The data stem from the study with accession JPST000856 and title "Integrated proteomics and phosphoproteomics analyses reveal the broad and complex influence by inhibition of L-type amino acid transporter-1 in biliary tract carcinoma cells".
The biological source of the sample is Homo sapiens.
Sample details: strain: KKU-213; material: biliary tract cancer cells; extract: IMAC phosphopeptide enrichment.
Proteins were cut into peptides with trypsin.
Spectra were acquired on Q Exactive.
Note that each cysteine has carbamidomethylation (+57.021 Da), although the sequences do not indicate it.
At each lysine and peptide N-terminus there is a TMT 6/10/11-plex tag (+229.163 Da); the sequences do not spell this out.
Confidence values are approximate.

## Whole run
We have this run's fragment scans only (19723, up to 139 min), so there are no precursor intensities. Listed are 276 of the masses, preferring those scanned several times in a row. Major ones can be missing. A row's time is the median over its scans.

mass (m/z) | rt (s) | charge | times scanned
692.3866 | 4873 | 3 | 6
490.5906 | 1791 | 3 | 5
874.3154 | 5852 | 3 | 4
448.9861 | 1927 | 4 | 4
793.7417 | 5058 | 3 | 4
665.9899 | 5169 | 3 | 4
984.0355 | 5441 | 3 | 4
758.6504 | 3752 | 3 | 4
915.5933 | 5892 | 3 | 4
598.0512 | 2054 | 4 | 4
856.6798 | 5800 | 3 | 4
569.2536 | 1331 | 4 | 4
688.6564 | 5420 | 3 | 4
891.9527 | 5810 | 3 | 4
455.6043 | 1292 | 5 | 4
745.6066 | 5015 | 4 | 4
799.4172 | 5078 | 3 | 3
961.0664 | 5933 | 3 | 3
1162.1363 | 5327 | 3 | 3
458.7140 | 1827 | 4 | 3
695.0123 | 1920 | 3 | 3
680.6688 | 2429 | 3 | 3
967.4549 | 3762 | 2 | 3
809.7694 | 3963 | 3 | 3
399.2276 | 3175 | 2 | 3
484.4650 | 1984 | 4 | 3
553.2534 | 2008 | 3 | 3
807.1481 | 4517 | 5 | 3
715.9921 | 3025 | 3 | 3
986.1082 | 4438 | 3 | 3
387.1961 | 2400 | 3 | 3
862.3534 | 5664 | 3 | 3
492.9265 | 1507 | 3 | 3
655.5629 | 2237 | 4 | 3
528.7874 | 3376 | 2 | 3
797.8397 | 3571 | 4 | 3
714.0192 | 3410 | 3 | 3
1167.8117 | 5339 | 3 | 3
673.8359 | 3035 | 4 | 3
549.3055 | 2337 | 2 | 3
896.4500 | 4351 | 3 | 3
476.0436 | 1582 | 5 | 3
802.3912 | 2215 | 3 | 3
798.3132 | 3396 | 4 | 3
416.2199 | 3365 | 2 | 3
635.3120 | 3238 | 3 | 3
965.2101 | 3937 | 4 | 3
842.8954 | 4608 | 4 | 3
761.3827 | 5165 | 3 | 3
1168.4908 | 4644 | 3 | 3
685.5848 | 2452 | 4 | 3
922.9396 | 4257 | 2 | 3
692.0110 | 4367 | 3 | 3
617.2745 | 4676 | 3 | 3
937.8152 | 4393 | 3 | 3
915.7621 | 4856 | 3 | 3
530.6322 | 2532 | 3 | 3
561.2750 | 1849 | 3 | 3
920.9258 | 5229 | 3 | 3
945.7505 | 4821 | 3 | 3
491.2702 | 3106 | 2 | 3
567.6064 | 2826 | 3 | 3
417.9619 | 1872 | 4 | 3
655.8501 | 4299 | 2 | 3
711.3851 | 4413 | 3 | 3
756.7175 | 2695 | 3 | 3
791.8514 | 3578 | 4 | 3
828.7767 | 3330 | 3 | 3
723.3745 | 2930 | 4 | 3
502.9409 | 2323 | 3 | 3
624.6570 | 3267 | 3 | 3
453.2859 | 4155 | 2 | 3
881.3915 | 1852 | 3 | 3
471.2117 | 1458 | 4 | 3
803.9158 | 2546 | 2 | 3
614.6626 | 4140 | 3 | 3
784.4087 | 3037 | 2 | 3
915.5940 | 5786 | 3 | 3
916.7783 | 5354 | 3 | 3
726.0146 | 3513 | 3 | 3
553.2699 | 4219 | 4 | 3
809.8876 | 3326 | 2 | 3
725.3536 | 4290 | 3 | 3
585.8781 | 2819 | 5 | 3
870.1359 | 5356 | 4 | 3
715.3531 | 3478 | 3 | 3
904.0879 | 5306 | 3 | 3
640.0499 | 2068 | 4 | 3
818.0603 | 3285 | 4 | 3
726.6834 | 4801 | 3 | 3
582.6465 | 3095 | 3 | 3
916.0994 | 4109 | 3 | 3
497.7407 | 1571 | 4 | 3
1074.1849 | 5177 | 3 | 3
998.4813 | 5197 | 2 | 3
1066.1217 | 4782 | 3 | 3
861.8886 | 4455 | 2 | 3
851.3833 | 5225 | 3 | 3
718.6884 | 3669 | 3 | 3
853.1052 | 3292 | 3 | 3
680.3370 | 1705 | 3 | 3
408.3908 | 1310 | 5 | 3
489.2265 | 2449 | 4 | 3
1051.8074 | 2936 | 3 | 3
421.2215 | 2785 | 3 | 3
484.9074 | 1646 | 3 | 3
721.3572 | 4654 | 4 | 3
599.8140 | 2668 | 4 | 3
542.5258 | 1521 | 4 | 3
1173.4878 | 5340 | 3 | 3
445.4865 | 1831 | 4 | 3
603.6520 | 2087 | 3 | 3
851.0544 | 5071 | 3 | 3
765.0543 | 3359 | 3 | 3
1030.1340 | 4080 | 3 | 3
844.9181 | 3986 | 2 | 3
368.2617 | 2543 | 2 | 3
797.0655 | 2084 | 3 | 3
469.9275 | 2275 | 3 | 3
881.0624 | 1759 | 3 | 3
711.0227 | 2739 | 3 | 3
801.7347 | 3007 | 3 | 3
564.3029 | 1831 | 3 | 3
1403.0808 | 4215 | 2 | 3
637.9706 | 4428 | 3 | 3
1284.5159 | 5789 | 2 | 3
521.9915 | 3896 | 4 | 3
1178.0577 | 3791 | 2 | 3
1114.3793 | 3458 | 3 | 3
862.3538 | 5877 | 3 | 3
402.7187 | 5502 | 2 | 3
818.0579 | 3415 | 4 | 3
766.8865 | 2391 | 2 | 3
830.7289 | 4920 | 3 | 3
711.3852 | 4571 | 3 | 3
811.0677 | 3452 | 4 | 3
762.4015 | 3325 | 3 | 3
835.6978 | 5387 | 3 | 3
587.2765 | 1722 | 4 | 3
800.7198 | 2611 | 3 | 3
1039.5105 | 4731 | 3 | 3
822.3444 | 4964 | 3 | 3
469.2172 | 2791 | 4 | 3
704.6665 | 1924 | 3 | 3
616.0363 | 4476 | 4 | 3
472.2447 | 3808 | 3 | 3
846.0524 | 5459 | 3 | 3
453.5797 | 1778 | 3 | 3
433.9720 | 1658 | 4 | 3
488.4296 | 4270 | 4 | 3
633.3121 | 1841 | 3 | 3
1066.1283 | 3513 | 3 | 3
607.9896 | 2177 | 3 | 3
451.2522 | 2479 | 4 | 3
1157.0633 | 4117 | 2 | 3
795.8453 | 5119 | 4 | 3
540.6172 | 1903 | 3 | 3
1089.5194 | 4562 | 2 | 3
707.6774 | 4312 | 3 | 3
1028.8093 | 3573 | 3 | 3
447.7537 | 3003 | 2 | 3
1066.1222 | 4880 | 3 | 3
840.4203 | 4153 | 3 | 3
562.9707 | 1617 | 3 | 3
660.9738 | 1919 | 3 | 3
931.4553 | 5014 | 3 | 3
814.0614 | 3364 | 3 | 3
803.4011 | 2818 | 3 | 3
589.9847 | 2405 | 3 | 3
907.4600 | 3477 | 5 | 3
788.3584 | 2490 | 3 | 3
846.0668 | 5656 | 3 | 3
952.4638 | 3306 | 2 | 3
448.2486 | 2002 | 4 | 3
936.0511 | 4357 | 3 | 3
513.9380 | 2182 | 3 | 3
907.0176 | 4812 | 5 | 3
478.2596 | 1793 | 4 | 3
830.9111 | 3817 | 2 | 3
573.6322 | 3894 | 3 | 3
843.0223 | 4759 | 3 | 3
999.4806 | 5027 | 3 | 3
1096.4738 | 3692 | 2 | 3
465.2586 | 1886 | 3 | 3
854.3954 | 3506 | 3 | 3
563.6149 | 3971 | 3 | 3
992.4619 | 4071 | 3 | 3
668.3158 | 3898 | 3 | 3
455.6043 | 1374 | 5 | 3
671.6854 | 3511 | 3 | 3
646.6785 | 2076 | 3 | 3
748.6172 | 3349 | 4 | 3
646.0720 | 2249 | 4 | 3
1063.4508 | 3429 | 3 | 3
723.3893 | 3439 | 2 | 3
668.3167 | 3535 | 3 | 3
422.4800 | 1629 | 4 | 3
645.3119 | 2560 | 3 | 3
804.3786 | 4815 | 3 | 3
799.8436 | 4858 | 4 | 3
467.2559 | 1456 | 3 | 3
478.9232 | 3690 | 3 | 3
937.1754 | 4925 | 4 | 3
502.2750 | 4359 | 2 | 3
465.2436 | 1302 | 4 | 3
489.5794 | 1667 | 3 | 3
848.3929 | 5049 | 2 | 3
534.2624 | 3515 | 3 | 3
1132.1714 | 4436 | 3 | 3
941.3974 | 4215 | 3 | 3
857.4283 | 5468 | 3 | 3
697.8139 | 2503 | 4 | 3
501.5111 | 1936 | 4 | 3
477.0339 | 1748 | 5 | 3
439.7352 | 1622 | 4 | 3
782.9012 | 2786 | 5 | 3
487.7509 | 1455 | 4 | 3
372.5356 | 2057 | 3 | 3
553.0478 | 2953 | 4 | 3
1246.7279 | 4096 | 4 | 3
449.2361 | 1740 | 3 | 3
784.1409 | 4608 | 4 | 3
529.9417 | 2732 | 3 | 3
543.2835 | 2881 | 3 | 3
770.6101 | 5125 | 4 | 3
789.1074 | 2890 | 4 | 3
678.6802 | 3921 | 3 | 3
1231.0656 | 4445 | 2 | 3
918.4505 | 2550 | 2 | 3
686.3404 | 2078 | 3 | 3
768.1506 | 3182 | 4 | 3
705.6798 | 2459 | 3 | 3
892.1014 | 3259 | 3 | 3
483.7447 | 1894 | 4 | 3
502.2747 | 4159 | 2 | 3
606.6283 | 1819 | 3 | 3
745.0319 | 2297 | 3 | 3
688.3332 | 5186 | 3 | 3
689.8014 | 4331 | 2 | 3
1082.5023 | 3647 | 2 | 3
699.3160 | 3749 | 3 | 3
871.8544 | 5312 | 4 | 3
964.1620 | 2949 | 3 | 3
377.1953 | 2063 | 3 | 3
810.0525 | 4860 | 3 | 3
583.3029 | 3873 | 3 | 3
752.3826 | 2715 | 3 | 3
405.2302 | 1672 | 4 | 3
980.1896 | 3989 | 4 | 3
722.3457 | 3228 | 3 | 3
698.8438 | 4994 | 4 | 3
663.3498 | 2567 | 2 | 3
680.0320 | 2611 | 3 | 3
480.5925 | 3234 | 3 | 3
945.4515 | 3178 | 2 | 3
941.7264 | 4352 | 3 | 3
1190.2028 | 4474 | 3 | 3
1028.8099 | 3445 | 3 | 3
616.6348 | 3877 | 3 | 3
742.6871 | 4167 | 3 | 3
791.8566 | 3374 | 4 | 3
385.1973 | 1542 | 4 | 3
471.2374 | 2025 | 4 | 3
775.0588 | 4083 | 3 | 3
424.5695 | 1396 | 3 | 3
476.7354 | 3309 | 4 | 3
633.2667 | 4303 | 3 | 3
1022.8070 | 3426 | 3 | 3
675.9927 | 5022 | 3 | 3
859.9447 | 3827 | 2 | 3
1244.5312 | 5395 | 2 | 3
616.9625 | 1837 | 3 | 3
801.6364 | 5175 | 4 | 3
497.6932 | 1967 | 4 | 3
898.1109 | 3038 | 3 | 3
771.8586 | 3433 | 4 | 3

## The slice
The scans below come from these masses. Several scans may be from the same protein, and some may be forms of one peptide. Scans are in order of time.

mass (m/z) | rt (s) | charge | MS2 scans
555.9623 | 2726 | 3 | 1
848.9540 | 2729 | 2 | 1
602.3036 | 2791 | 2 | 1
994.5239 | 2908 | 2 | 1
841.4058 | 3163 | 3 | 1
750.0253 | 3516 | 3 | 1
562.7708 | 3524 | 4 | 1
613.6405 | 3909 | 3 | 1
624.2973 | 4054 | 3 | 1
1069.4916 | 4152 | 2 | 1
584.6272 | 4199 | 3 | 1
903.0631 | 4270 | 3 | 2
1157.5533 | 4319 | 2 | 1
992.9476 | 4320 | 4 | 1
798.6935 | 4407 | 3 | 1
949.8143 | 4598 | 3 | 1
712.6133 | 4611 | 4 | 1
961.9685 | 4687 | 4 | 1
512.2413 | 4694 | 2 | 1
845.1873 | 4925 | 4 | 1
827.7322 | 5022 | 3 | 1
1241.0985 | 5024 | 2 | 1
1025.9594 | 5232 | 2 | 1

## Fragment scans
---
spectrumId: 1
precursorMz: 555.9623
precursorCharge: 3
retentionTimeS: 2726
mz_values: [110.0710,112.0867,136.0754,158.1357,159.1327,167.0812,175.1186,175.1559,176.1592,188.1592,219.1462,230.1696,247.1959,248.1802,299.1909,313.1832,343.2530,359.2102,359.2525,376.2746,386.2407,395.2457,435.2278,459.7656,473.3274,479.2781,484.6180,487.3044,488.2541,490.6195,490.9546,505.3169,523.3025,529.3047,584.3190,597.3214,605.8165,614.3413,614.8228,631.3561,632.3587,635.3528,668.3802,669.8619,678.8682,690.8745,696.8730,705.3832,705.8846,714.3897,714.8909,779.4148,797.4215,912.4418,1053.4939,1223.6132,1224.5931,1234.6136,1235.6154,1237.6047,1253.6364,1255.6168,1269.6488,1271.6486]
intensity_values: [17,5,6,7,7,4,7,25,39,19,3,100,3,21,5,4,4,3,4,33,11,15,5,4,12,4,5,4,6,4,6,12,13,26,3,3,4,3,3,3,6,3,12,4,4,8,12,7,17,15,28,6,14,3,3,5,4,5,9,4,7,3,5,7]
Assignment: S(ph)KDEYEK 99%
Protein: Serine/arginine-rich splicing factor 6 (SRSF6, Q13247)
Peak annotations: immonium Y at 136.0754 | tag ion at 230.1696 | y1 at 376.2746 | b3-H3PO4++ at 386.2407 | b3++ at 435.2278 | y2-H2O at 487.3044 | y2 at 505.3169 | prec-H3PO4+++ at 523.3025 | y6++ at 635.3528 | y3 at 668.3802 | y4-H2O at 779.4148 | y4 at 797.4215 | y5 at 912.4418

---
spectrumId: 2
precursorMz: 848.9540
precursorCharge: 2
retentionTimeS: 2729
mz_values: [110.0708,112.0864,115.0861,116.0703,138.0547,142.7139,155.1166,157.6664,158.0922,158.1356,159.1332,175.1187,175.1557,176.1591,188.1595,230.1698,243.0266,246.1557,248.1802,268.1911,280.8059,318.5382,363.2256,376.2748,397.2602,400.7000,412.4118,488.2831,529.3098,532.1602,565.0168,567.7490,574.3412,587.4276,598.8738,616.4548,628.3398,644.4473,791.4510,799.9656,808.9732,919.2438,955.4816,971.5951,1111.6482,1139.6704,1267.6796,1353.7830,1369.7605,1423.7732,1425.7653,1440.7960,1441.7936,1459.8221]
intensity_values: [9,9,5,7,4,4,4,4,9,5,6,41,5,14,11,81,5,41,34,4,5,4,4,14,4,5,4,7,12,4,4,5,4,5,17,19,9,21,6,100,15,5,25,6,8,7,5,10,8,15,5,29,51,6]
Assignment: GKPTEAS(ph)IEAR 80%; or anything else 20%
Protein: Protein SDA1 homolog (SDAD1, Q9NVU7), if the peptide is right
Peak annotations: immonium R-NH3 at 112.0864 | y1-NH3 at 158.0922 | y1 at 175.1187 | tag ion at 230.1698 | y2 at 246.1557 | y4 at 488.2831 | a2 at 616.4548 | y6-H3PO4 at 628.3398 | b2 at 644.4473 | prec-H3PO4++ at 799.9656 | y9-H3PO4 at 955.4816 | b5 at 971.5951 | b7-H3PO4 at 1111.6482 | b9-H3PO4 at 1353.7830

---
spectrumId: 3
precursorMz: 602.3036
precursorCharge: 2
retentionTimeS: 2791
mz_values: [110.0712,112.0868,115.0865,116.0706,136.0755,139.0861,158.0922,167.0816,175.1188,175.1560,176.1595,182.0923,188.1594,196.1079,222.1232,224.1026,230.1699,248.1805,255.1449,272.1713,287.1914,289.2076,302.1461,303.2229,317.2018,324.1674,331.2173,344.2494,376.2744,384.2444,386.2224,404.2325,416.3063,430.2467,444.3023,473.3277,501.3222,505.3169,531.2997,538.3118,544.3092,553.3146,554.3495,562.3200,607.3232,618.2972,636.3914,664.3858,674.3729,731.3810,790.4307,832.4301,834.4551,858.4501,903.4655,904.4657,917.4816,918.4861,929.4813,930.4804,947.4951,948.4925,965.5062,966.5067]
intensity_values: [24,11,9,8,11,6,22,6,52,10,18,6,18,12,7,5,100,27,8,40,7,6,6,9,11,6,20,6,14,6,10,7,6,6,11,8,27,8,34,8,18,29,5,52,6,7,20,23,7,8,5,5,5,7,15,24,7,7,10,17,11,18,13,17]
Assignment: TIGYTS(ph)PR 95%
Protein: Inactive histone-lysine N-methyltransferase 2E (KMT2E, Q8IZD2)
Peak annotations: immonium R-NH3 at 112.0868 | immonium Y at 136.0755 | y1-NH3 at 158.0922 | y1 at 175.1188 | tag ion at 230.1699 | y2-NH3 at 255.1449 | y2 at 272.1713 | a1 at 303.2229 | b1 at 331.2173 | a2 at 416.3063 | b2 at 444.3023 | a3 at 473.3277 | b3 at 501.3222 | prec-H3PO4++ at 553.3146 | a4 at 636.3914 | b4 at 664.3858 | b6-H3PO4 at 834.4551

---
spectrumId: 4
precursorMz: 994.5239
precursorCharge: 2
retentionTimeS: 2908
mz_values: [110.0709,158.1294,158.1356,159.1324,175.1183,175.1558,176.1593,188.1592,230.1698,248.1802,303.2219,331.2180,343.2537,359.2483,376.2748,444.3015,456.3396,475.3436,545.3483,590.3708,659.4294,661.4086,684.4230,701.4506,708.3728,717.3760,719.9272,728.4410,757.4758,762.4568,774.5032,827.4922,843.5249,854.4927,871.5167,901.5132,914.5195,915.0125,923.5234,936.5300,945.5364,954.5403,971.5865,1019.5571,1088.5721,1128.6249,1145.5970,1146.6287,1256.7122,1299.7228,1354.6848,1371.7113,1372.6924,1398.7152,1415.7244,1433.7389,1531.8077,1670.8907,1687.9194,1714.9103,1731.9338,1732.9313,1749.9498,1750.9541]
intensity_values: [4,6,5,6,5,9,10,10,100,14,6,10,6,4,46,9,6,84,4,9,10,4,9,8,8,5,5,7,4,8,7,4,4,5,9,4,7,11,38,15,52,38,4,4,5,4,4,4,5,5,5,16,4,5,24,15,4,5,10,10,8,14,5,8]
Assignment: TLTRTS(ph)QETADVK 90%; or TLTRT(ph)SQETADVK 10%
Too few site-determining ions to place the modification firmly.
Protein: Nuclear pore complex protein Nup93 (NUP93, Q8N1F7)
Peak annotations (first sequence): tag ion at 230.1698 | a1 at 303.2219 | b1 at 331.2180 | y1-NH3 at 359.2483 | y1 at 376.2748 | b2 at 444.3015 | y2 at 475.3436 | b3 at 545.3483 | y3 at 590.3708 | y4 at 661.4086 | b4-NH3 at 684.4230 | b4 at 701.4506 | b11-H3PO4++ at 708.3728 | y5 at 762.4568 | b6-H3PO4 at 871.5167 | prec-H3PO4++ at 945.5364 | y7 at 1019.5571 | y8-H3PO4 at 1088.5721 | b8-H3PO4 at 1128.6249 | b11-H3PO4 at 1415.7244

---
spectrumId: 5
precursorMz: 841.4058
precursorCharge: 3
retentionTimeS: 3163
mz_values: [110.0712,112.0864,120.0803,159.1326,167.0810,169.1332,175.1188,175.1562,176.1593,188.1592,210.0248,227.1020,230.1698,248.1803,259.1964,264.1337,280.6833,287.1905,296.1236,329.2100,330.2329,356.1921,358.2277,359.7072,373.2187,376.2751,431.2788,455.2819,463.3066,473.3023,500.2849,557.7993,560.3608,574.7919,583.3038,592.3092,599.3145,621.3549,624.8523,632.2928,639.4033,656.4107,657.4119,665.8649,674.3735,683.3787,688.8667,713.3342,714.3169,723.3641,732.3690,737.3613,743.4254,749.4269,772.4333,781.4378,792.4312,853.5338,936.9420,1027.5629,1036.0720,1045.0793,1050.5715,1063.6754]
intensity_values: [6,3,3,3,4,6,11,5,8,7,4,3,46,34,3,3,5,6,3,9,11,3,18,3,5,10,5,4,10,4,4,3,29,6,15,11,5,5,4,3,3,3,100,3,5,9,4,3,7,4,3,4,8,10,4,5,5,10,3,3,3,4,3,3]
Assignment: SRS(ph)QS(ph)RSNS(ph)PLPVPPSK 25%; or SRSQS(ph)RS(ph)NS(ph)PLPVPPSK 25%; or SRS(ph)QSRS(ph)NS(ph)PLPVPPSK 20%; or anything else 30%
Too few site-determining ions to place the modification firmly.
Protein: Serine/arginine-rich splicing factor 6 (SRSF6, Q13247), if the peptide is right
Peak annotations (first sequence): immonium R-NH3 at 112.0864 | tag ion at 230.1698 | y3++ at 280.6833 | y4++ at 329.2100 | y1 at 376.2751 | y2 at 463.3066 | b2 at 473.3023 | y3 at 560.3608 | y4-H2O at 639.4033 | y4 at 657.4119 | y6 at 853.5338 | y8 at 1063.6754

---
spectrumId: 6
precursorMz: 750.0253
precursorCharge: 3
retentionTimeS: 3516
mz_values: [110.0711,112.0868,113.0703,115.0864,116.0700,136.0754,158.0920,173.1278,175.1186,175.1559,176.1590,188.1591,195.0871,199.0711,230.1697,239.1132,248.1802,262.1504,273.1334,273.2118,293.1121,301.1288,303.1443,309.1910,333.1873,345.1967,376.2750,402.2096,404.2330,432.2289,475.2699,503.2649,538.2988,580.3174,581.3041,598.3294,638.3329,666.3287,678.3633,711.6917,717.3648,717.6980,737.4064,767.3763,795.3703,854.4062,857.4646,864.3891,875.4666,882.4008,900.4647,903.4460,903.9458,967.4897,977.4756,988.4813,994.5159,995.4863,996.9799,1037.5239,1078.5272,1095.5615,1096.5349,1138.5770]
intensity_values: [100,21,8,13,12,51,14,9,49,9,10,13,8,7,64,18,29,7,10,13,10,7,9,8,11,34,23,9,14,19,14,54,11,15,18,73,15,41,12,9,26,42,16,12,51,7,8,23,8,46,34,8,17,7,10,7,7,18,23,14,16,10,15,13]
Assignment: DSAYQ(deam)SITHYRPVSAS(ph)R 90%
Protein: Emerin (EMD, P50402)
Peak annotations: immonium H at 110.0711 | immonium R-NH3 at 112.0868 | immonium Y at 136.0754 | y1-NH3 at 158.0920 | y1 at 175.1186 | tag ion at 230.1697 | int TH at 239.1132 | int HY-CO at 273.1334 | int YQ(deam) at 293.1121 | int HY at 301.1288 | b1 at 345.1967 | y4-H3PO4 at 402.2096 | a2 at 404.2330 | b2 at 432.2289 | a3 at 475.2699 | b3 at 503.2649 | y6-H3PO4 at 598.3294 | a4 at 638.3329 | b4 at 666.3287 | y12-H3PO4++ at 678.3633 | prec-H3PO4+++ at 717.3648 | prec-H3PO4+++ 13C at 717.6980 | a5 at 767.3763 | b5 at 795.3703 | a6 at 854.4062 | b6-H2O at 864.3891 | b6 at 882.4008 | y16-H3PO4++ at 903.4460 | y16-H3PO4++ 13C at 903.9458 | a7 at 967.4897 | b7-H2O at 977.4756 | b16-H3PO4++ at 988.4813 | b7 at 995.4863 | b8-H2O at 1078.5272 | b8 at 1096.5349

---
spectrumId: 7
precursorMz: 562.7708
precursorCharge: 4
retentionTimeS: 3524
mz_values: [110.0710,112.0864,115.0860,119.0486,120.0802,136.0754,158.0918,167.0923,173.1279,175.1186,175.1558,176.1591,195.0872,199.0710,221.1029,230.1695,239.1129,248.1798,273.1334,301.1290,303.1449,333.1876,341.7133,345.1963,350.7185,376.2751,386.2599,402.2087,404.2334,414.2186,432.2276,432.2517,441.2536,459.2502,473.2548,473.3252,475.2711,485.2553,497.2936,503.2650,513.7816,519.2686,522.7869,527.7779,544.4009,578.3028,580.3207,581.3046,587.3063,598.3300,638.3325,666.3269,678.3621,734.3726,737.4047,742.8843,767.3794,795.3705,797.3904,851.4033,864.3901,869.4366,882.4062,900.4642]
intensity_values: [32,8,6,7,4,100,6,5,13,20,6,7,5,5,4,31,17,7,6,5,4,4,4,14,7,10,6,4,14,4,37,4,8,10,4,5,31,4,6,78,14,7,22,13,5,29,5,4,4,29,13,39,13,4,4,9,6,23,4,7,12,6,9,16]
Assignment: DSAYQSITHYRPVS(ph)ASR as its M+1 isotope 40%; or anything else 60%
Protein: Emerin (EMD, P50402), if the peptide is right
Peak annotations: immonium H at 110.0710 | immonium R-NH3 at 112.0864 | immonium Y at 136.0754 | y1-NH3 at 158.0918 | y1 at 175.1186 | int TH-H2O at 221.1029 | tag ion at 230.1695 | int TH at 239.1129 | int HY-CO at 273.1334 | int HY at 301.1290 | y3 at 333.1876 | b1 at 345.1963 | y4-H3PO4 at 402.2087 | a2 at 404.2334 | b2-H2O at 414.2186 | b2 at 432.2276 | y8-H3PO4++ at 459.2502 | a3 at 475.2711 | b3-H2O at 485.2553 | b3 at 503.2650 | y9-H3PO4++ at 527.7779 | y10-H3PO4++ at 578.3028 | y6-H3PO4 at 598.3300 | a4 at 638.3325 | b4 at 666.3269 | y12-H3PO4++ at 678.3621 | b11-H2O++ at 767.3794 | b6-NH3 at 864.3901

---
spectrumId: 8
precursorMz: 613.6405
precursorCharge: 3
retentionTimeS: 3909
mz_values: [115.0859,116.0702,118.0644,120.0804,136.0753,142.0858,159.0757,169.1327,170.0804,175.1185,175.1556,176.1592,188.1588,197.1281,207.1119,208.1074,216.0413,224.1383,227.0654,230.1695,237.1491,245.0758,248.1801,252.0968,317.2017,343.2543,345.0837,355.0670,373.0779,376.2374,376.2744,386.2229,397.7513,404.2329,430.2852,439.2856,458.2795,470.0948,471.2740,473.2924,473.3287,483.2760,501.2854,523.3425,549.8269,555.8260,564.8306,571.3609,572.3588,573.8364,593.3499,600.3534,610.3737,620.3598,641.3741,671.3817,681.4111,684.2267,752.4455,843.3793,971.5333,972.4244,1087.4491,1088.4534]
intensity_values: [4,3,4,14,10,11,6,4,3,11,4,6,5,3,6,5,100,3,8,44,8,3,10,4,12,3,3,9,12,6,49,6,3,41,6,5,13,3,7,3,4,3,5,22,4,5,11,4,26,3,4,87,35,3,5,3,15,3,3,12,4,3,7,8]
Assignment: SSPVY(ph)EDAASFK 99%
Protein: Src substrate cortactin (CTTN, Q14247)
Peak annotations: immonium F at 120.0804 | immonium Y at 136.0753 | int AS at 159.0757 | int PV-CO at 169.1327 | int PV at 197.1281 | immonium Y(ph) at 216.0413 | int ED-H2O at 227.0654 | tag ion at 230.1695 | int ED at 245.0758 | b1 at 317.2017 | int Y(ph)E-CO at 345.0837 | int Y(ph)E-H2O at 355.0670 | int Y(ph)E at 373.0779 | a2 at 376.2374 | y1 at 376.2744 | b2-H2O at 386.2229 | b2 at 404.2329 | a3 at 473.2924 | b3-H2O at 483.2760 | b3 at 501.2854 | y2 at 523.3425 | a4 at 572.3588 | y3-NH3 at 593.3499 | b4 at 600.3534 | y3 at 610.3737 | y4 at 681.4111 | int PVY(ph)ED at 684.2267 | y5 at 752.4455 | b5 at 843.3793 | b6 at 972.4244 | b7 at 1087.4491 | b7 13C at 1088.4534

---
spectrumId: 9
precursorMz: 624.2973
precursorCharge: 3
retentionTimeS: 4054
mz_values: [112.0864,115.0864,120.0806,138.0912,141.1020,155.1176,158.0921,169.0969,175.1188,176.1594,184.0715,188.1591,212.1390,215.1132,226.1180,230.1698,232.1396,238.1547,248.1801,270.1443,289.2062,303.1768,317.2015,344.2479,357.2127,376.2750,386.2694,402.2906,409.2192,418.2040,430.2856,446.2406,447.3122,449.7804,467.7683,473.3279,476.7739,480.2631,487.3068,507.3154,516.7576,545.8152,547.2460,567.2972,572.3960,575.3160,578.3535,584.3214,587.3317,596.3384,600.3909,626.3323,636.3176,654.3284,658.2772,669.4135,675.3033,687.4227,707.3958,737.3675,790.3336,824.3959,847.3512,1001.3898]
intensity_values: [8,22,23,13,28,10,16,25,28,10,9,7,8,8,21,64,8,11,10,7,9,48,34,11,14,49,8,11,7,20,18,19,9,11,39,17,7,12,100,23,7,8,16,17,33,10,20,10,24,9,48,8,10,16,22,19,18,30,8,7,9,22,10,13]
Assignment: SLGLSLS(ph)GGDQEDAGR 98%
Protein: N-acetyl-D-glucosamine kinase (NAGK, Q9UJ70)
Peak annotations: immonium R-NH3 at 112.0864 | y1-NH3 at 158.0921 | y1 at 175.1188 | y2-NH3 at 215.1132 | tag ion at 230.1698 | y2 at 232.1396 | a1 at 289.2062 | y3 at 303.1768 | b1 at 317.2015 | a2 at 402.2906 | y4 at 418.2040 | b2 at 430.2856 | b3 at 487.3068 | y5 at 547.2460 | a4 at 572.3960 | b4 at 600.3909 | y6-NH3 at 658.2772 | b5-H2O at 669.4135 | y6 at 675.3033 | b5 at 687.4227 | y7 at 790.3336 | y8 at 847.3512

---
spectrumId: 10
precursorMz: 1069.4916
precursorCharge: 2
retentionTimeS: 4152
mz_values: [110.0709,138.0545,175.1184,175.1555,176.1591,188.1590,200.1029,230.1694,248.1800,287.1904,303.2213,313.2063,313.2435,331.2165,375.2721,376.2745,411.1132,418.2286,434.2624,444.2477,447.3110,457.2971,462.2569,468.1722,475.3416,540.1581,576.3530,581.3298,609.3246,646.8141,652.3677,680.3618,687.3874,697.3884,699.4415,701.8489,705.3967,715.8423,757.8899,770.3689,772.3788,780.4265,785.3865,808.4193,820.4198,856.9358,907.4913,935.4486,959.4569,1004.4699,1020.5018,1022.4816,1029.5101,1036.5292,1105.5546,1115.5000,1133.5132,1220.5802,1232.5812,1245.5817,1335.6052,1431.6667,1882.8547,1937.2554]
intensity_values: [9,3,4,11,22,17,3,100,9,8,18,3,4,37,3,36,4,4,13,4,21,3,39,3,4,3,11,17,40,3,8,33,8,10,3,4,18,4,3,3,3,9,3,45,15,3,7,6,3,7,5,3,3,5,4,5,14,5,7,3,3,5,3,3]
Assignment: TMFAQVES(ph)DDEEAK 99%
Protein: WD repeat-containing protein 70 (WDR70, Q9NW82)
Peak annotations: int AQ at 200.1029 | tag ion at 230.1694 | a1 at 303.2213 | b1 at 331.2165 | y1 at 376.2745 | a2 at 434.2624 | b2-H2O at 444.2477 | y2 at 447.3110 | b2 at 462.2569 | y3 at 576.3530 | a3 at 581.3298 | b3 at 609.3246 | a4 at 652.3677 | b4 at 680.3618 | y4-H2O at 687.3874 | y4 at 705.3967 | a5 at 780.4265 | b5 at 808.4193 | y5 at 820.4198 | b6 at 907.4913 | y6 at 935.4486 | y7-H3PO4 at 1004.4699 | prec-H3PO4++ at 1020.5018 | b7 at 1036.5292 | b8-H3PO4 at 1105.5546 | y8-H3PO4 at 1133.5132 | b9-H3PO4 at 1220.5802 | y9-H3PO4 at 1232.5812 | b10-H3PO4 at 1335.6052 | y11-H3PO4 at 1431.6667

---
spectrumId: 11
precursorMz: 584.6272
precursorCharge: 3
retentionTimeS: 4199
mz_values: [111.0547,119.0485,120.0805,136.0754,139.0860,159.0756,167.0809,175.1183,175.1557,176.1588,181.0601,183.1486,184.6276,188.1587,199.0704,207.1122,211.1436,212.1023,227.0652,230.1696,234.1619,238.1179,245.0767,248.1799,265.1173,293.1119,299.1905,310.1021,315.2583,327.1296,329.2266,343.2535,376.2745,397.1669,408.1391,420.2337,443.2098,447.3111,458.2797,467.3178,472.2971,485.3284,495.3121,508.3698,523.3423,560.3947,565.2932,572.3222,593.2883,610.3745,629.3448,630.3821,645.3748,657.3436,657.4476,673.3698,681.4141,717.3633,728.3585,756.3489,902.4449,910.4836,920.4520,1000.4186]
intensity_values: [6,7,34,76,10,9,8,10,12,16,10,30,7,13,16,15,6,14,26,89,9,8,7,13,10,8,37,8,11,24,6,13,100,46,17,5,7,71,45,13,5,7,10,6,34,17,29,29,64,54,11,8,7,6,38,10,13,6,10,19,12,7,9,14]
Against scan 8, this peptide measures about 87.04 Da lighter. Shared peaks include that scan's y1, y2, y3 and y4. Shifted by that mass: that scan's b5 to 756.3489 (b4 here), b7 to 1000.4186 (b6 here).
Assignment: S(ph)PVYEDAASFK 99%
Protein: Src substrate cortactin (CTTN, Q14247)
Peak annotations: immonium F at 120.0805 | immonium Y at 136.0754 | tag ion at 230.1696 | y1 at 376.2745 | b1 at 397.1669 | int YED at 408.1391 | b3-H3PO4 at 495.3121 | y2 at 523.3423 | a3 at 565.2932 | b3 at 593.2883 | y3 at 610.3745 | y4 at 681.4141 | a4 at 728.3585 | b4 at 756.3489 | b6-H3PO4 at 902.4449 | b6 at 1000.4186

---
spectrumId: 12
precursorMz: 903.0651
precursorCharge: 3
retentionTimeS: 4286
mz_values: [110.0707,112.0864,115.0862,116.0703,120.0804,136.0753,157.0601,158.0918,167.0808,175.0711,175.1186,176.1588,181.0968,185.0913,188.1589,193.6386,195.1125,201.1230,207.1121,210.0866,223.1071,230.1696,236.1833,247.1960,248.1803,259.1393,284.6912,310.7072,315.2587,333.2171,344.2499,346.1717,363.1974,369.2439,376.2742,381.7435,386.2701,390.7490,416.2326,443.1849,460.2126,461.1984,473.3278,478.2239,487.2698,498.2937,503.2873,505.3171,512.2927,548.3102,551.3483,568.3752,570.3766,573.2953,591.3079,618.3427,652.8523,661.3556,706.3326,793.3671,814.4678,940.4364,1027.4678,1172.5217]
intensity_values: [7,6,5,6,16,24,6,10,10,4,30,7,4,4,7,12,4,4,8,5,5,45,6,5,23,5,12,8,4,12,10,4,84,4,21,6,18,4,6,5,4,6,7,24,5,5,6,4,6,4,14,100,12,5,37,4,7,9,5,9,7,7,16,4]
Assignment: RLSPPSSSAAS(ph)S(ph)YSFSDLN(deam)STR 50%; or anything else 50%
Protein: Emerin (EMD, P50402), if the peptide is right
Peak annotations: immonium R-NH3 at 112.0864 | immonium F at 120.0804 | immonium Y at 136.0753 | int SS-H2O at 157.0601 | y1-NH3 at 158.0918 | int SP-H2O at 167.0808 | int SS at 175.0711 | y1 at 175.1186 | int SP at 185.0913 | b1++ at 193.6386 | int PP at 195.1125 | int LS at 201.1230 | tag ion at 230.1696 | y2-NH3 at 259.1393 | b3-H2O++ at 284.6912 | b4-H2O++ at 333.2171 | y3-NH3 at 346.1717 | y3 at 363.1974 | b5-H2O++ at 381.7435 | b1 at 386.2701 | b5++ at 390.7490 | y4-H2O at 460.2126 | y4-NH3 at 461.1984 | y4 at 478.2239 | b8-H2O++ at 512.2927 | b3-H2O at 568.3752 | y5-H2O at 573.2953 | y5 at 591.3079 | y6 at 706.3326 | y7 at 793.3671 | y8 at 940.4364 | y9 at 1027.4678 | y10-H2O at 1172.5217

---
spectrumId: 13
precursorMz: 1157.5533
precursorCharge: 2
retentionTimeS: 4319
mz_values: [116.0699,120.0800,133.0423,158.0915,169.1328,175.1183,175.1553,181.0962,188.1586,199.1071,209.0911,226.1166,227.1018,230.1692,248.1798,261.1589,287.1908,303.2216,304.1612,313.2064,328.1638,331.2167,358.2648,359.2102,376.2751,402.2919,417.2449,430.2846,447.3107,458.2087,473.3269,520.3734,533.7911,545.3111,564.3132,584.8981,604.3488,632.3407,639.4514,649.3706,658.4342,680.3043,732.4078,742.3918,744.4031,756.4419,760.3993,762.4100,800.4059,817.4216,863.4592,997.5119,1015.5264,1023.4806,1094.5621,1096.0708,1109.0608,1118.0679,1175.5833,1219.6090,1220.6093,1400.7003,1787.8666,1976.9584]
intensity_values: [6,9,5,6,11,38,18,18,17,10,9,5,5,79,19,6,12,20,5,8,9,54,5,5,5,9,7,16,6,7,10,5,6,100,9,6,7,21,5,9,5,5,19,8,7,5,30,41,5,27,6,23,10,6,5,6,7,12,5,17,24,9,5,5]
Assignment: TVDSQGPT(ph)PVCTPTFLER 99%
Protein: MKI67 FHA domain-interacting nucleolar phosphoprotein (NIFK, Q9BYG3)
Peak annotations: immonium F at 120.0800 | immonium C(cam) at 133.0423 | y1-NH3 at 158.0915 | y1 at 175.1183 | int TP-H2O at 181.0962 | int TP at 199.1071 | tag ion at 230.1692 | int FL at 261.1589 | a1 at 303.2216 | y2 at 304.1612 | b1 at 331.2167 | a2 at 402.2919 | y3 at 417.2449 | b2 at 430.2846 | int PVCT at 458.2087 | b3 at 545.3111 | y4 at 564.3132 | a4 at 604.3488 | b4 at 632.3407 | a5 at 732.4078 | b5-H2O at 742.3918 | y6-H2O at 744.4031 | b5 at 760.3993 | y6 at 762.4100 | b6 at 817.4216 | y7 at 863.4592 | b8-H3PO4 at 997.5119 | y8 at 1023.4806 | b9-H3PO4 at 1094.5621 | y10 at 1219.6090 | y10 13C at 1220.6093

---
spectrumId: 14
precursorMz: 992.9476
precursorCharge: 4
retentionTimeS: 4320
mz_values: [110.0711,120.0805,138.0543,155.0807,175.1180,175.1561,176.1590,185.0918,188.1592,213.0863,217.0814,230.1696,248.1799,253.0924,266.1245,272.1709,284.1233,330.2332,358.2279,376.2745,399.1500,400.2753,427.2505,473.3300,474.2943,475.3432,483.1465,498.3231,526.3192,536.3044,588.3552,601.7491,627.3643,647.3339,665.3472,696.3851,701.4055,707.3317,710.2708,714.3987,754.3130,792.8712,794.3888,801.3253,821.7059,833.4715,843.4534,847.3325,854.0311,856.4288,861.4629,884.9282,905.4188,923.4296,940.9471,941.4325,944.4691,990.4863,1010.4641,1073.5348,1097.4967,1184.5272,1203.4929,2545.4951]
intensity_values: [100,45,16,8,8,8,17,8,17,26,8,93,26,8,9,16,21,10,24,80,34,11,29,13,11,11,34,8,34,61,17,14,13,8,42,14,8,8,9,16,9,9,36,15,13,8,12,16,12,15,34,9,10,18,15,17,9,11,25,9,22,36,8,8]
Assignment: QS(ph)VTSFPDADAFHHQVHDDDLLSSSEEECK 99%
Protein: Emerin (EMD, P50402)
Peak annotations: immonium H at 110.0711 | immonium F at 120.0805 | int PD-CO at 185.0918 | int PD at 213.0863 | int SE at 217.0814 | tag ion at 230.1696 | int HD at 253.0924 | int HQ at 266.1245 | int PDA at 284.1233 | a1 at 330.2332 | b1 at 358.2279 | y1 at 376.2745 | int PDAD at 399.1500 | b2-H3PO4 at 427.2505 | int HDDD at 483.1465 | b3-H3PO4 at 526.3192 | y2 at 536.3044 | b4-H3PO4 at 627.3643 | y3-H2O at 647.3339 | y3 at 665.3472 | y16+++ at 707.3317 | b5-H3PO4 at 714.3987 | y4 at 794.3888 | b6-H3PO4 at 861.4629 | y5-H2O at 905.4188 | y5 at 923.4296 | b6-H2O at 941.4325 | y6 at 1010.4641 | b8-H3PO4 at 1073.5348 | y7 at 1097.4967 | y8 at 1184.5272

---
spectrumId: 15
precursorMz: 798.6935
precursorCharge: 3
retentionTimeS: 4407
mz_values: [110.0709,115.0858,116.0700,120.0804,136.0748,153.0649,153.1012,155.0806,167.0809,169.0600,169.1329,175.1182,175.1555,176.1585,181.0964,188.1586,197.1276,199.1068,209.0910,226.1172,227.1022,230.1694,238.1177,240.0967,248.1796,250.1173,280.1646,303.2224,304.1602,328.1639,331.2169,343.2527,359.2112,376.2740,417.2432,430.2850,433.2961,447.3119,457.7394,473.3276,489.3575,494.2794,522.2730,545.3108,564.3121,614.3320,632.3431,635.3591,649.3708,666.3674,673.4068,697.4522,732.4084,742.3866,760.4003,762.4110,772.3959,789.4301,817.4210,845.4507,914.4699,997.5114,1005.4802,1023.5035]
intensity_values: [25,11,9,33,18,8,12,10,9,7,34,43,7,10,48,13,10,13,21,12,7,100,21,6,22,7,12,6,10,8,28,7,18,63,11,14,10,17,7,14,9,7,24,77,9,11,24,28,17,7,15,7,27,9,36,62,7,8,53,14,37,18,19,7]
Compared with scan 13, this peptide measures about 79.97 Da heavier. Shared peaks include that scan's b4, b5, b6, y1, y2, y3, y4 and y6.
Assignment: TVDSQGPT(ph)PVCT(ph)PTFLER 99%
Protein: MKI67 FHA domain-interacting nucleolar phosphoprotein (NIFK, Q9BYG3)
Peak annotations: immonium F at 120.0804 | int GP at 155.0806 | int PV-CO at 169.1329 | y1 at 175.1182 | int PT-H2O at 181.0964 | int PV at 197.1276 | int PT at 199.1068 | tag ion at 230.1694 | a1 at 303.2224 | y2 at 304.1602 | b1 at 331.2169 | y3 at 417.2432 | b2 at 430.2850 | b3 at 545.3108 | y4 at 564.3121 | b4-H2O at 614.3320 | b4 at 632.3431 | a5 at 732.4084 | b5-H2O at 742.3866 | b5 at 760.4003 | y6 at 762.4110 | a6 at 789.4301 | b6 at 817.4210 | y7-H3PO4 at 845.4507 | b7 at 914.4699 | b8-H3PO4 at 997.5114 | y8-H3PO4 at 1005.4802

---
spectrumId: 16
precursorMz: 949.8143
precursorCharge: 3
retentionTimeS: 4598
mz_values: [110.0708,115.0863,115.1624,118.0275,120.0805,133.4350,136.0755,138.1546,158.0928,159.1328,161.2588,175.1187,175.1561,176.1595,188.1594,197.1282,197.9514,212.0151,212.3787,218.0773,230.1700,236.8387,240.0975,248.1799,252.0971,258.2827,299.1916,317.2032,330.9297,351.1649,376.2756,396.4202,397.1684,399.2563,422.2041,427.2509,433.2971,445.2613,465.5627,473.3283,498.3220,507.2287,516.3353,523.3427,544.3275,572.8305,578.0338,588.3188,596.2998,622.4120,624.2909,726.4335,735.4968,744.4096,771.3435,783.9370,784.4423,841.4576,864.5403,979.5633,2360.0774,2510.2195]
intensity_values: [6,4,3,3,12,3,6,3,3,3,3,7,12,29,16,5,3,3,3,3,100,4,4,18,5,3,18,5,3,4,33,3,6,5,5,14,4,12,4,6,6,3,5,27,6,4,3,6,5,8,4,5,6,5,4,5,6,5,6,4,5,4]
Assignment: S(ph)QVAELNDDDKDDEIVFK 99%
Protein: MKI67 FHA domain-interacting nucleolar phosphoprotein (NIFK, Q9BYG3)
Peak annotations: immonium F at 120.0805 | tag ion at 230.1700 | y1 at 376.2756 | b1 at 397.1684 | b2-H3PO4 at 427.2509 | y2 at 523.3427 | int DDK at 588.3188 | a3 at 596.2998 | y3 at 622.4120 | b3 at 624.2909 | y8++ at 726.4335 | y4 at 735.4968 | y9++ at 783.9370 | y9++ 13C at 784.4423 | y10++ at 841.4576 | y5 at 864.5403 | y6 at 979.5633

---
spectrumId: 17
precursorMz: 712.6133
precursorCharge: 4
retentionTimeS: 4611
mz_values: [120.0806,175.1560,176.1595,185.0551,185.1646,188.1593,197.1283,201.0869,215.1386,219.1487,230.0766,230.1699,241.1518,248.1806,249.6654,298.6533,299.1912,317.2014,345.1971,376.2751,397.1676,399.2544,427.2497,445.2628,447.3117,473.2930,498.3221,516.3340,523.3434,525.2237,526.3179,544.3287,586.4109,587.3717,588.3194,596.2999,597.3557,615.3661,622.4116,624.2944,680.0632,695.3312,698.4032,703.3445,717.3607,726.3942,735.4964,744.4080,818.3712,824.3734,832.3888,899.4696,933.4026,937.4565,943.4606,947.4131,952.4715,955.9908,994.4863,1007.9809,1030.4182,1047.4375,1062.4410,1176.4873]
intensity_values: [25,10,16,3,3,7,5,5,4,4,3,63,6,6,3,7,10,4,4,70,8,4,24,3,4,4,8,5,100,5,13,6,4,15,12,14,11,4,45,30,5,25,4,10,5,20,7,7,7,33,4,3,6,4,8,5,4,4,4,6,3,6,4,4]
Same neutral mass as scan 16, at another charge and at about the same time. Shared peaks include that scan's b1, b3, y1, y2, y3 and y4.
Assignment: S(ph)QVAELNDDDKDDEIVFK 99%
Protein: MKI67 FHA domain-interacting nucleolar phosphoprotein (NIFK, Q9BYG3)
Peak annotations: immonium F at 120.0806 | int AE at 201.0869 | int ND at 230.0766 | tag ion at 230.1699 | y1 at 376.2751 | b1 at 397.1676 | b2-H3PO4 at 427.2497 | int DK at 473.2930 | y2 at 523.3434 | b2 at 525.2237 | b3-H3PO4 at 526.3179 | int DDK at 588.3194 | a3 at 596.2999 | b4-H3PO4 at 597.3557 | y3 at 622.4116 | b3 at 624.2944 | b4 at 695.3312 | int DDDK at 703.3445 | int KDDE at 717.3607 | b5-H3PO4 at 726.3942 | y4 at 735.4964 | b5 at 824.3734 | b6 at 937.4565 | b13-H3PO4++ at 943.4606 | y12++ at 955.9908 | b14-H3PO4++ at 1007.9809

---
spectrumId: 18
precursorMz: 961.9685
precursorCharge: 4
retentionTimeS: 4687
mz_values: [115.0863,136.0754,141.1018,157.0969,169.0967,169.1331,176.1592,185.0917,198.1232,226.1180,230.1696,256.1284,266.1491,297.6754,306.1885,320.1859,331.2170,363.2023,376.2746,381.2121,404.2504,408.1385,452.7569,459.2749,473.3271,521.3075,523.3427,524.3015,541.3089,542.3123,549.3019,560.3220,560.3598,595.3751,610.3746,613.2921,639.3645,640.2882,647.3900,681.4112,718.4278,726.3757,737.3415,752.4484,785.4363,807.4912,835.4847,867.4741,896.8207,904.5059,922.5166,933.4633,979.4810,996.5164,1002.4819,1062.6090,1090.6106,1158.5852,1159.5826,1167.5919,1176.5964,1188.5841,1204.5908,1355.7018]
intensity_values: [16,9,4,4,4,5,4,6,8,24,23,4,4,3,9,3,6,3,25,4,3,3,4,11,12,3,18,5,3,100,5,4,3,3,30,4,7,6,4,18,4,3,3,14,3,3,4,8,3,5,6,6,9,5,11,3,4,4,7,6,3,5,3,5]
Relative to scan 8, the neutral mass is about 2005.95 Da heavier. The peaks in common include scan 8's y1, y2, y3, y4 and y5.
Assignment: TQT(ph)PPVSPAPQPTEERLPSS(ph)PVYEDAASFK 70%; or TQT(ph)PPVSPAPQPTEERLPS(ph)SPVYEDAASFK 15%; or TQT(ph)PPVSPAPQPT(ph)EERLPSSPVYEDAASFK 10%
Too few site-determining ions to place the modification firmly.
Protein: Src substrate cortactin (CTTN, Q14247)
Peak annotations (first sequence): immonium Y at 136.0754 | int PA-CO at 141.1018 | int SP-CO at 157.0969 | int PA at 169.0967 | int SP at 185.0917 | int PQ-CO at 198.1232 | int PQ at 226.1180 | tag ion at 230.1696 | int SPA at 256.1284 | int PAP at 266.1491 | b1 at 331.2170 | y1 at 376.2746 | int PPVS at 381.2121 | int YED at 408.1385 | b2 at 459.2749 | y2 at 523.3427 | b3-H3PO4 at 542.3123 | int PPVSPA at 549.3019 | y3 at 610.3746 | int PTEER at 613.2921 | b4-H3PO4 at 639.3645 | b3 at 640.2882 | y4 at 681.4112 | int PTEERL at 726.3757 | b4 at 737.3415 | y5 at 752.4484 | b6-H3PO4 at 835.4847 | y6 at 867.4741 | b7-H3PO4 at 922.5166 | b6 at 933.4633 | y7 at 996.5164 | b7-H2O at 1002.4819 | b9-H3PO4 at 1090.6106 | y8 at 1159.5826 | y19-H3PO4++ at 1167.5919 | b9 at 1188.5841 | y10 at 1355.7018

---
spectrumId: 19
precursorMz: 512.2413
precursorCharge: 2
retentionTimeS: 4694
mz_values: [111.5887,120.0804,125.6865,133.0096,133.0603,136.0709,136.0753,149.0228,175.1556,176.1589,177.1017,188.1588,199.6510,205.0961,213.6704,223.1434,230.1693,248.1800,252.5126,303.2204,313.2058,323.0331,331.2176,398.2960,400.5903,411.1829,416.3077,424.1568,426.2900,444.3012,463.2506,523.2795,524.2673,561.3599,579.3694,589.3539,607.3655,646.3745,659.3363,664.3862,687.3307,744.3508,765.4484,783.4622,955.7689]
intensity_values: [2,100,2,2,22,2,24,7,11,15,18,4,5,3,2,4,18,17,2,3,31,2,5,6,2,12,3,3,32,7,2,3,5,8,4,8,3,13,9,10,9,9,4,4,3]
Assignment: T(ph)LYGFGG 99%
Protein: Histone H4 (H4C1, P62805)
Peak annotations: immonium F at 120.0804 | y2 at 133.0603 | immonium Y at 136.0753 | int GF-CO at 177.1017 | int GF at 205.0961 | tag ion at 230.1693 | b1 at 411.1829 | b2-H3PO4 at 426.2900 | prec-H3PO4++ at 463.2506 | b2 at 524.2673 | b3-H3PO4 at 589.3539 | b4-H3PO4 at 646.3745 | a3 at 659.3363 | b3 at 687.3307 | b4 at 744.3508

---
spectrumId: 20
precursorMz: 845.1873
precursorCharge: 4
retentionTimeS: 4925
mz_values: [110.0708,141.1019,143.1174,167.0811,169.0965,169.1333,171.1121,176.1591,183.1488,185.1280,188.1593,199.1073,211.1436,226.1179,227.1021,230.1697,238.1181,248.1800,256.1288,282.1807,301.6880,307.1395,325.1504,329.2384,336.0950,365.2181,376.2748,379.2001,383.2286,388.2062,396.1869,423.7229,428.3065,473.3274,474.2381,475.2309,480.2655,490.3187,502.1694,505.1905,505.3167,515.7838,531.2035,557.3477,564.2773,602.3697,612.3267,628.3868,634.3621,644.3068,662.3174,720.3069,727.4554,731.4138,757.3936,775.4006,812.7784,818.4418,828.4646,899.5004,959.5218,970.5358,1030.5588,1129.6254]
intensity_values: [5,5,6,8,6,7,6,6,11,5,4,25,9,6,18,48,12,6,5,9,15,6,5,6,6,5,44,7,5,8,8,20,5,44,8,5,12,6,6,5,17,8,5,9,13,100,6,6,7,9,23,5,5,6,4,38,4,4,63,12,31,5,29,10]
Assignment: ELVEKVTNEYNESLLYS(ph)PEEPK 20%; or ELVEKVTNEYNESLLY(ph)SPEEPK 15%; or ELVEKVTNEY(ph)NESLLYSPEEPK 10%; or ELVEKVTNEYNES(ph)LLYSPEEPK 5%; or anything else 50%
Too few site-determining ions to place the modification firmly.
Protein: NAD kinase 2, mitochondrial (NADK2, Q4G0N4), if the peptide is right
Peak annotations (first sequence): tag ion at 230.1697 | y3++ at 301.6880 | y1 at 376.2748 | y2 at 473.3274 | y3 at 602.3697 | y4 at 731.4138 | y5 at 828.4646

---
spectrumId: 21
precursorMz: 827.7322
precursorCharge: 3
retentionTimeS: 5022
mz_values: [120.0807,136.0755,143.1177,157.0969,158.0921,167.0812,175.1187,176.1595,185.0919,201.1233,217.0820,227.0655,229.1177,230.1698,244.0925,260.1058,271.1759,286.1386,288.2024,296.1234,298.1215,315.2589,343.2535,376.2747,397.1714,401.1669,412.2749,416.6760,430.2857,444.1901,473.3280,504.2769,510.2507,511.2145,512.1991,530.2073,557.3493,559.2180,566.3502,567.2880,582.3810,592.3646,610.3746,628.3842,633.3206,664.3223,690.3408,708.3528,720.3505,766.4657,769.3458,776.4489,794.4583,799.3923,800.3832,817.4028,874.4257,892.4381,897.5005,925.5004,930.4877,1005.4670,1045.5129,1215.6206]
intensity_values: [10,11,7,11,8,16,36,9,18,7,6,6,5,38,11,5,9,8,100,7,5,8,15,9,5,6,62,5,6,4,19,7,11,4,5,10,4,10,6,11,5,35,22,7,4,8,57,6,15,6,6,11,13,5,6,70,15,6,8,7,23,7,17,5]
Assignment: LS(ph)PTPSMQDGLDLPSETDLR 98%
Protein: Cyclin-L1 (CCNL1, Q9UK58)
Peak annotations: int PS-CO at 157.0969 | y1-NH3 at 158.0921 | int PS-H2O at 167.0812 | y1 at 175.1187 | int PS at 185.0919 | int LD-CO at 201.1233 | int SE at 217.0820 | int LD at 229.1177 | tag ion at 230.1698 | int QD at 244.0925 | int MQ at 260.1058 | y2-NH3 at 271.1759 | int TPS at 286.1386 | y2 at 288.2024 | a1 at 315.2589 | b1 at 343.2535 | int DGLD at 401.1669 | b2-H3PO4 at 412.2749 | int PSMQ at 444.1901 | y4 at 504.2769 | b2 at 510.2507 | int PSETD at 530.2073 | int PSMQD at 559.2180 | b4-H3PO4 at 610.3746 | y5 at 633.3206 | b4-H2O at 690.3408 | b4 at 708.3528 | y6 at 720.3505 | b6-H3PO4 at 794.4583 | y7-H2O at 799.3923 | y7-NH3 at 800.3832 | y7 at 817.4028 | b6-H2O at 874.4257 | b6 at 892.4381 | b7-H3PO4 at 925.5004 | y8 at 930.4877 | b7-H2O at 1005.4670 | y9 at 1045.5129 | y11 at 1215.6206

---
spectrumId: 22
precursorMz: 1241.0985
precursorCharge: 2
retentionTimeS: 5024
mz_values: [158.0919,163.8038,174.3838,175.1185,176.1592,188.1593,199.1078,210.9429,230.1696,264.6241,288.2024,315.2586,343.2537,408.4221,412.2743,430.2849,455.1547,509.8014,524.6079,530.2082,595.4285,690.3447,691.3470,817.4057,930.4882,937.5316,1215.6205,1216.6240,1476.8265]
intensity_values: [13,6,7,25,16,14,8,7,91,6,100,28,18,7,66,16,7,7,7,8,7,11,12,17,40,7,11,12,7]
The same neutral mass as scan 21, in a different charge state and at about the same time. Shared peaks include that scan's b1, y1, y2, y7, y8 and y11.
Assignment: LS(ph)PTPSMQDGLDLPSETDLR 60%; or LSPT(ph)PSMQDGLDLPSETDLR 20%; or LSPTPS(ph)MQDGLDLPSETDLR 5%
Too few site-determining ions to place the modification firmly.
Protein: Cyclin-L1 (CCNL1, Q9UK58)
Peak annotations (first sequence): y1-NH3 at 158.0919 | y1 at 175.1185 | int PT at 199.1078 | tag ion at 230.1696 | y2 at 288.2024 | a1 at 315.2586 | b1 at 343.2537 | b2-H3PO4 at 412.2743 | int PSETD at 530.2082 | b4-H2O at 690.3447 | y7 at 817.4057 | y8 at 930.4882 | y11 at 1215.6205 | y11 13C at 1216.6240

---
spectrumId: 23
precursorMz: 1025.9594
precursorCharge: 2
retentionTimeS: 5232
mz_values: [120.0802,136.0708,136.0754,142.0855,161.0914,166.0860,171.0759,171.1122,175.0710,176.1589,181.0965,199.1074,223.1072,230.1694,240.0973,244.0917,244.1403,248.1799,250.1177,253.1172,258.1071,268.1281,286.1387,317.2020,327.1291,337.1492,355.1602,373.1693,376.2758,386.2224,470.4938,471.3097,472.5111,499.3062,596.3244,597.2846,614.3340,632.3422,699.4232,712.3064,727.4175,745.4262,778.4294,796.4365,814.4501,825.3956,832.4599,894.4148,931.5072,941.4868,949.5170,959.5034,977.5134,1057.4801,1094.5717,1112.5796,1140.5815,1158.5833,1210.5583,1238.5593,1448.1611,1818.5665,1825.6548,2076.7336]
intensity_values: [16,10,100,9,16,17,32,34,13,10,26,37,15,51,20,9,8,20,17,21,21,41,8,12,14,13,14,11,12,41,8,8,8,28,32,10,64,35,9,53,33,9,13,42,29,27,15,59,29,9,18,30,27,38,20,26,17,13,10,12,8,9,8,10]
Assignment: SS(ph)LDLSYYPTSSSTSF 98%
Protein: Emerin (EMD, P50402)
Peak annotations: immonium F at 120.0802 | immonium Y at 136.0754 | y1 at 166.0860 | int PT-CO at 171.1122 | int SS at 175.0710 | int PT-H2O at 181.0965 | int PT at 199.1074 | tag ion at 230.1694 | y2 at 253.1172 | int PTS-H2O at 268.1281 | int PTS at 286.1387 | b1 at 317.2020 | int PTSS at 373.1693 | b2-H3PO4 at 386.2224 | b3-H3PO4 at 499.3062 | b3 at 597.2846 | b4-H3PO4 at 614.3340 | b4 at 712.3064 | b5-H3PO4 at 727.4175 | b6-H3PO4 at 814.4501 | b5 at 825.3956 | b6-H2O at 894.4148 | b7-H3PO4 at 977.5134 | b7-H2O at 1057.4801 | b8-H3PO4 at 1140.5815 | a8 at 1210.5583 | b8 at 1238.5593

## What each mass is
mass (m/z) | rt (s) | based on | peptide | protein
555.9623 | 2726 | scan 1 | S(ph)KDEYEK | SRSF6
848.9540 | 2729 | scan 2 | GKPTEAS(ph)IEAR (uncertain) | SDAD1, if the peptide is right
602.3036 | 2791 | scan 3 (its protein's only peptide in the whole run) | TIGYTS(ph)PR | KMT2E (rests on one peptide)
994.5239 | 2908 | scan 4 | TLTRTS(ph)QETADVK (site uncertain) | NUP93
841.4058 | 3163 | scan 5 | SRS(ph)QS(ph)RSNS(ph)PLPVPPSK (only a guess) | SRSF6, if the peptide is right
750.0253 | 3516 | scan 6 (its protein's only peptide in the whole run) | DSAYQ(deam)SITHYRPVSAS(ph)R | EMD (rests on one peptide)
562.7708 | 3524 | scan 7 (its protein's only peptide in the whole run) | DSAYQSITHYRPVS(ph)ASR as its M+1 isotope (only a guess) | EMD, if the peptide is right (rests on one peptide)
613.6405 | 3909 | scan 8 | SSPVY(ph)EDAASFK | CTTN
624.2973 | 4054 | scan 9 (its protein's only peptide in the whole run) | SLGLSLS(ph)GGDQEDAGR | NAGK (rests on one peptide)
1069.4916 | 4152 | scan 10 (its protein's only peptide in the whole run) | TMFAQVES(ph)DDEEAK | WDR70 (rests on one peptide)
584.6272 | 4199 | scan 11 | S(ph)PVYEDAASFK | CTTN
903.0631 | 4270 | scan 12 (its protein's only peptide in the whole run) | RLSPPSSSAAS(ph)S(ph)YSFSDLN(deam)STR (only a guess) | EMD, if the peptide is right (rests on one peptide)
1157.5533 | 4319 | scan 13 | TVDSQGPT(ph)PVCTPTFLER | NIFK
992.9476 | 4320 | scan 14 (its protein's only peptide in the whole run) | QS(ph)VTSFPDADAFHHQVHDDDLLSSSEEECK | EMD (rests on one peptide)
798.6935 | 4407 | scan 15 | TVDSQGPT(ph)PVCT(ph)PTFLER | NIFK
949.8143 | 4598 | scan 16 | S(ph)QVAELNDDDKDDEIVFK | NIFK
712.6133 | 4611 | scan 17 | S(ph)QVAELNDDDKDDEIVFK | NIFK
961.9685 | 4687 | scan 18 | TQT(ph)PPVSPAPQPTEERLPSS(ph)PVYEDAASFK (site uncertain) | CTTN
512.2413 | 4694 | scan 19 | T(ph)LYGFGG | H4C1
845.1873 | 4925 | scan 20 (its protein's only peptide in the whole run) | ELVEKVTNEYNESLLYS(ph)PEEPK (only a guess) | NADK2, if the peptide is right (rests on one peptide)
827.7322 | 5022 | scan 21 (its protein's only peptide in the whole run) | LS(ph)PTPSMQDGLDLPSETDLR | CCNL1 (rests on one peptide)
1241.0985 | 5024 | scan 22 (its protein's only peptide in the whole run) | LS(ph)PTPSMQDGLDLPSETDLR (site uncertain) | CCNL1 (rests on one peptide)
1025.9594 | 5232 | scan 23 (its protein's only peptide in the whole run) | SS(ph)LDLSYYPTSSSTSF | EMD (rests on one peptide)

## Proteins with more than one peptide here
- Scans 6, 14 and 23: 3 peptides of Emerin (EMD, P50402). These scans cover residues 119-148 and 158-190 of its 254 residues. Scans 7 and 12 may belong here too.
- Scans 8, 11 and 18: 3 peptides of Src substrate cortactin (CTTN, Q14247). These scans cover residues 399-428 of its 550 residues.
- Scans 13, 15, 16 and 17: 2 peptides of MKI67 FHA domain-interacting nucleolar phosphoprotein (NIFK, Q9BYG3). These scans cover residues 227-244 and 247-264 of its 293 residues.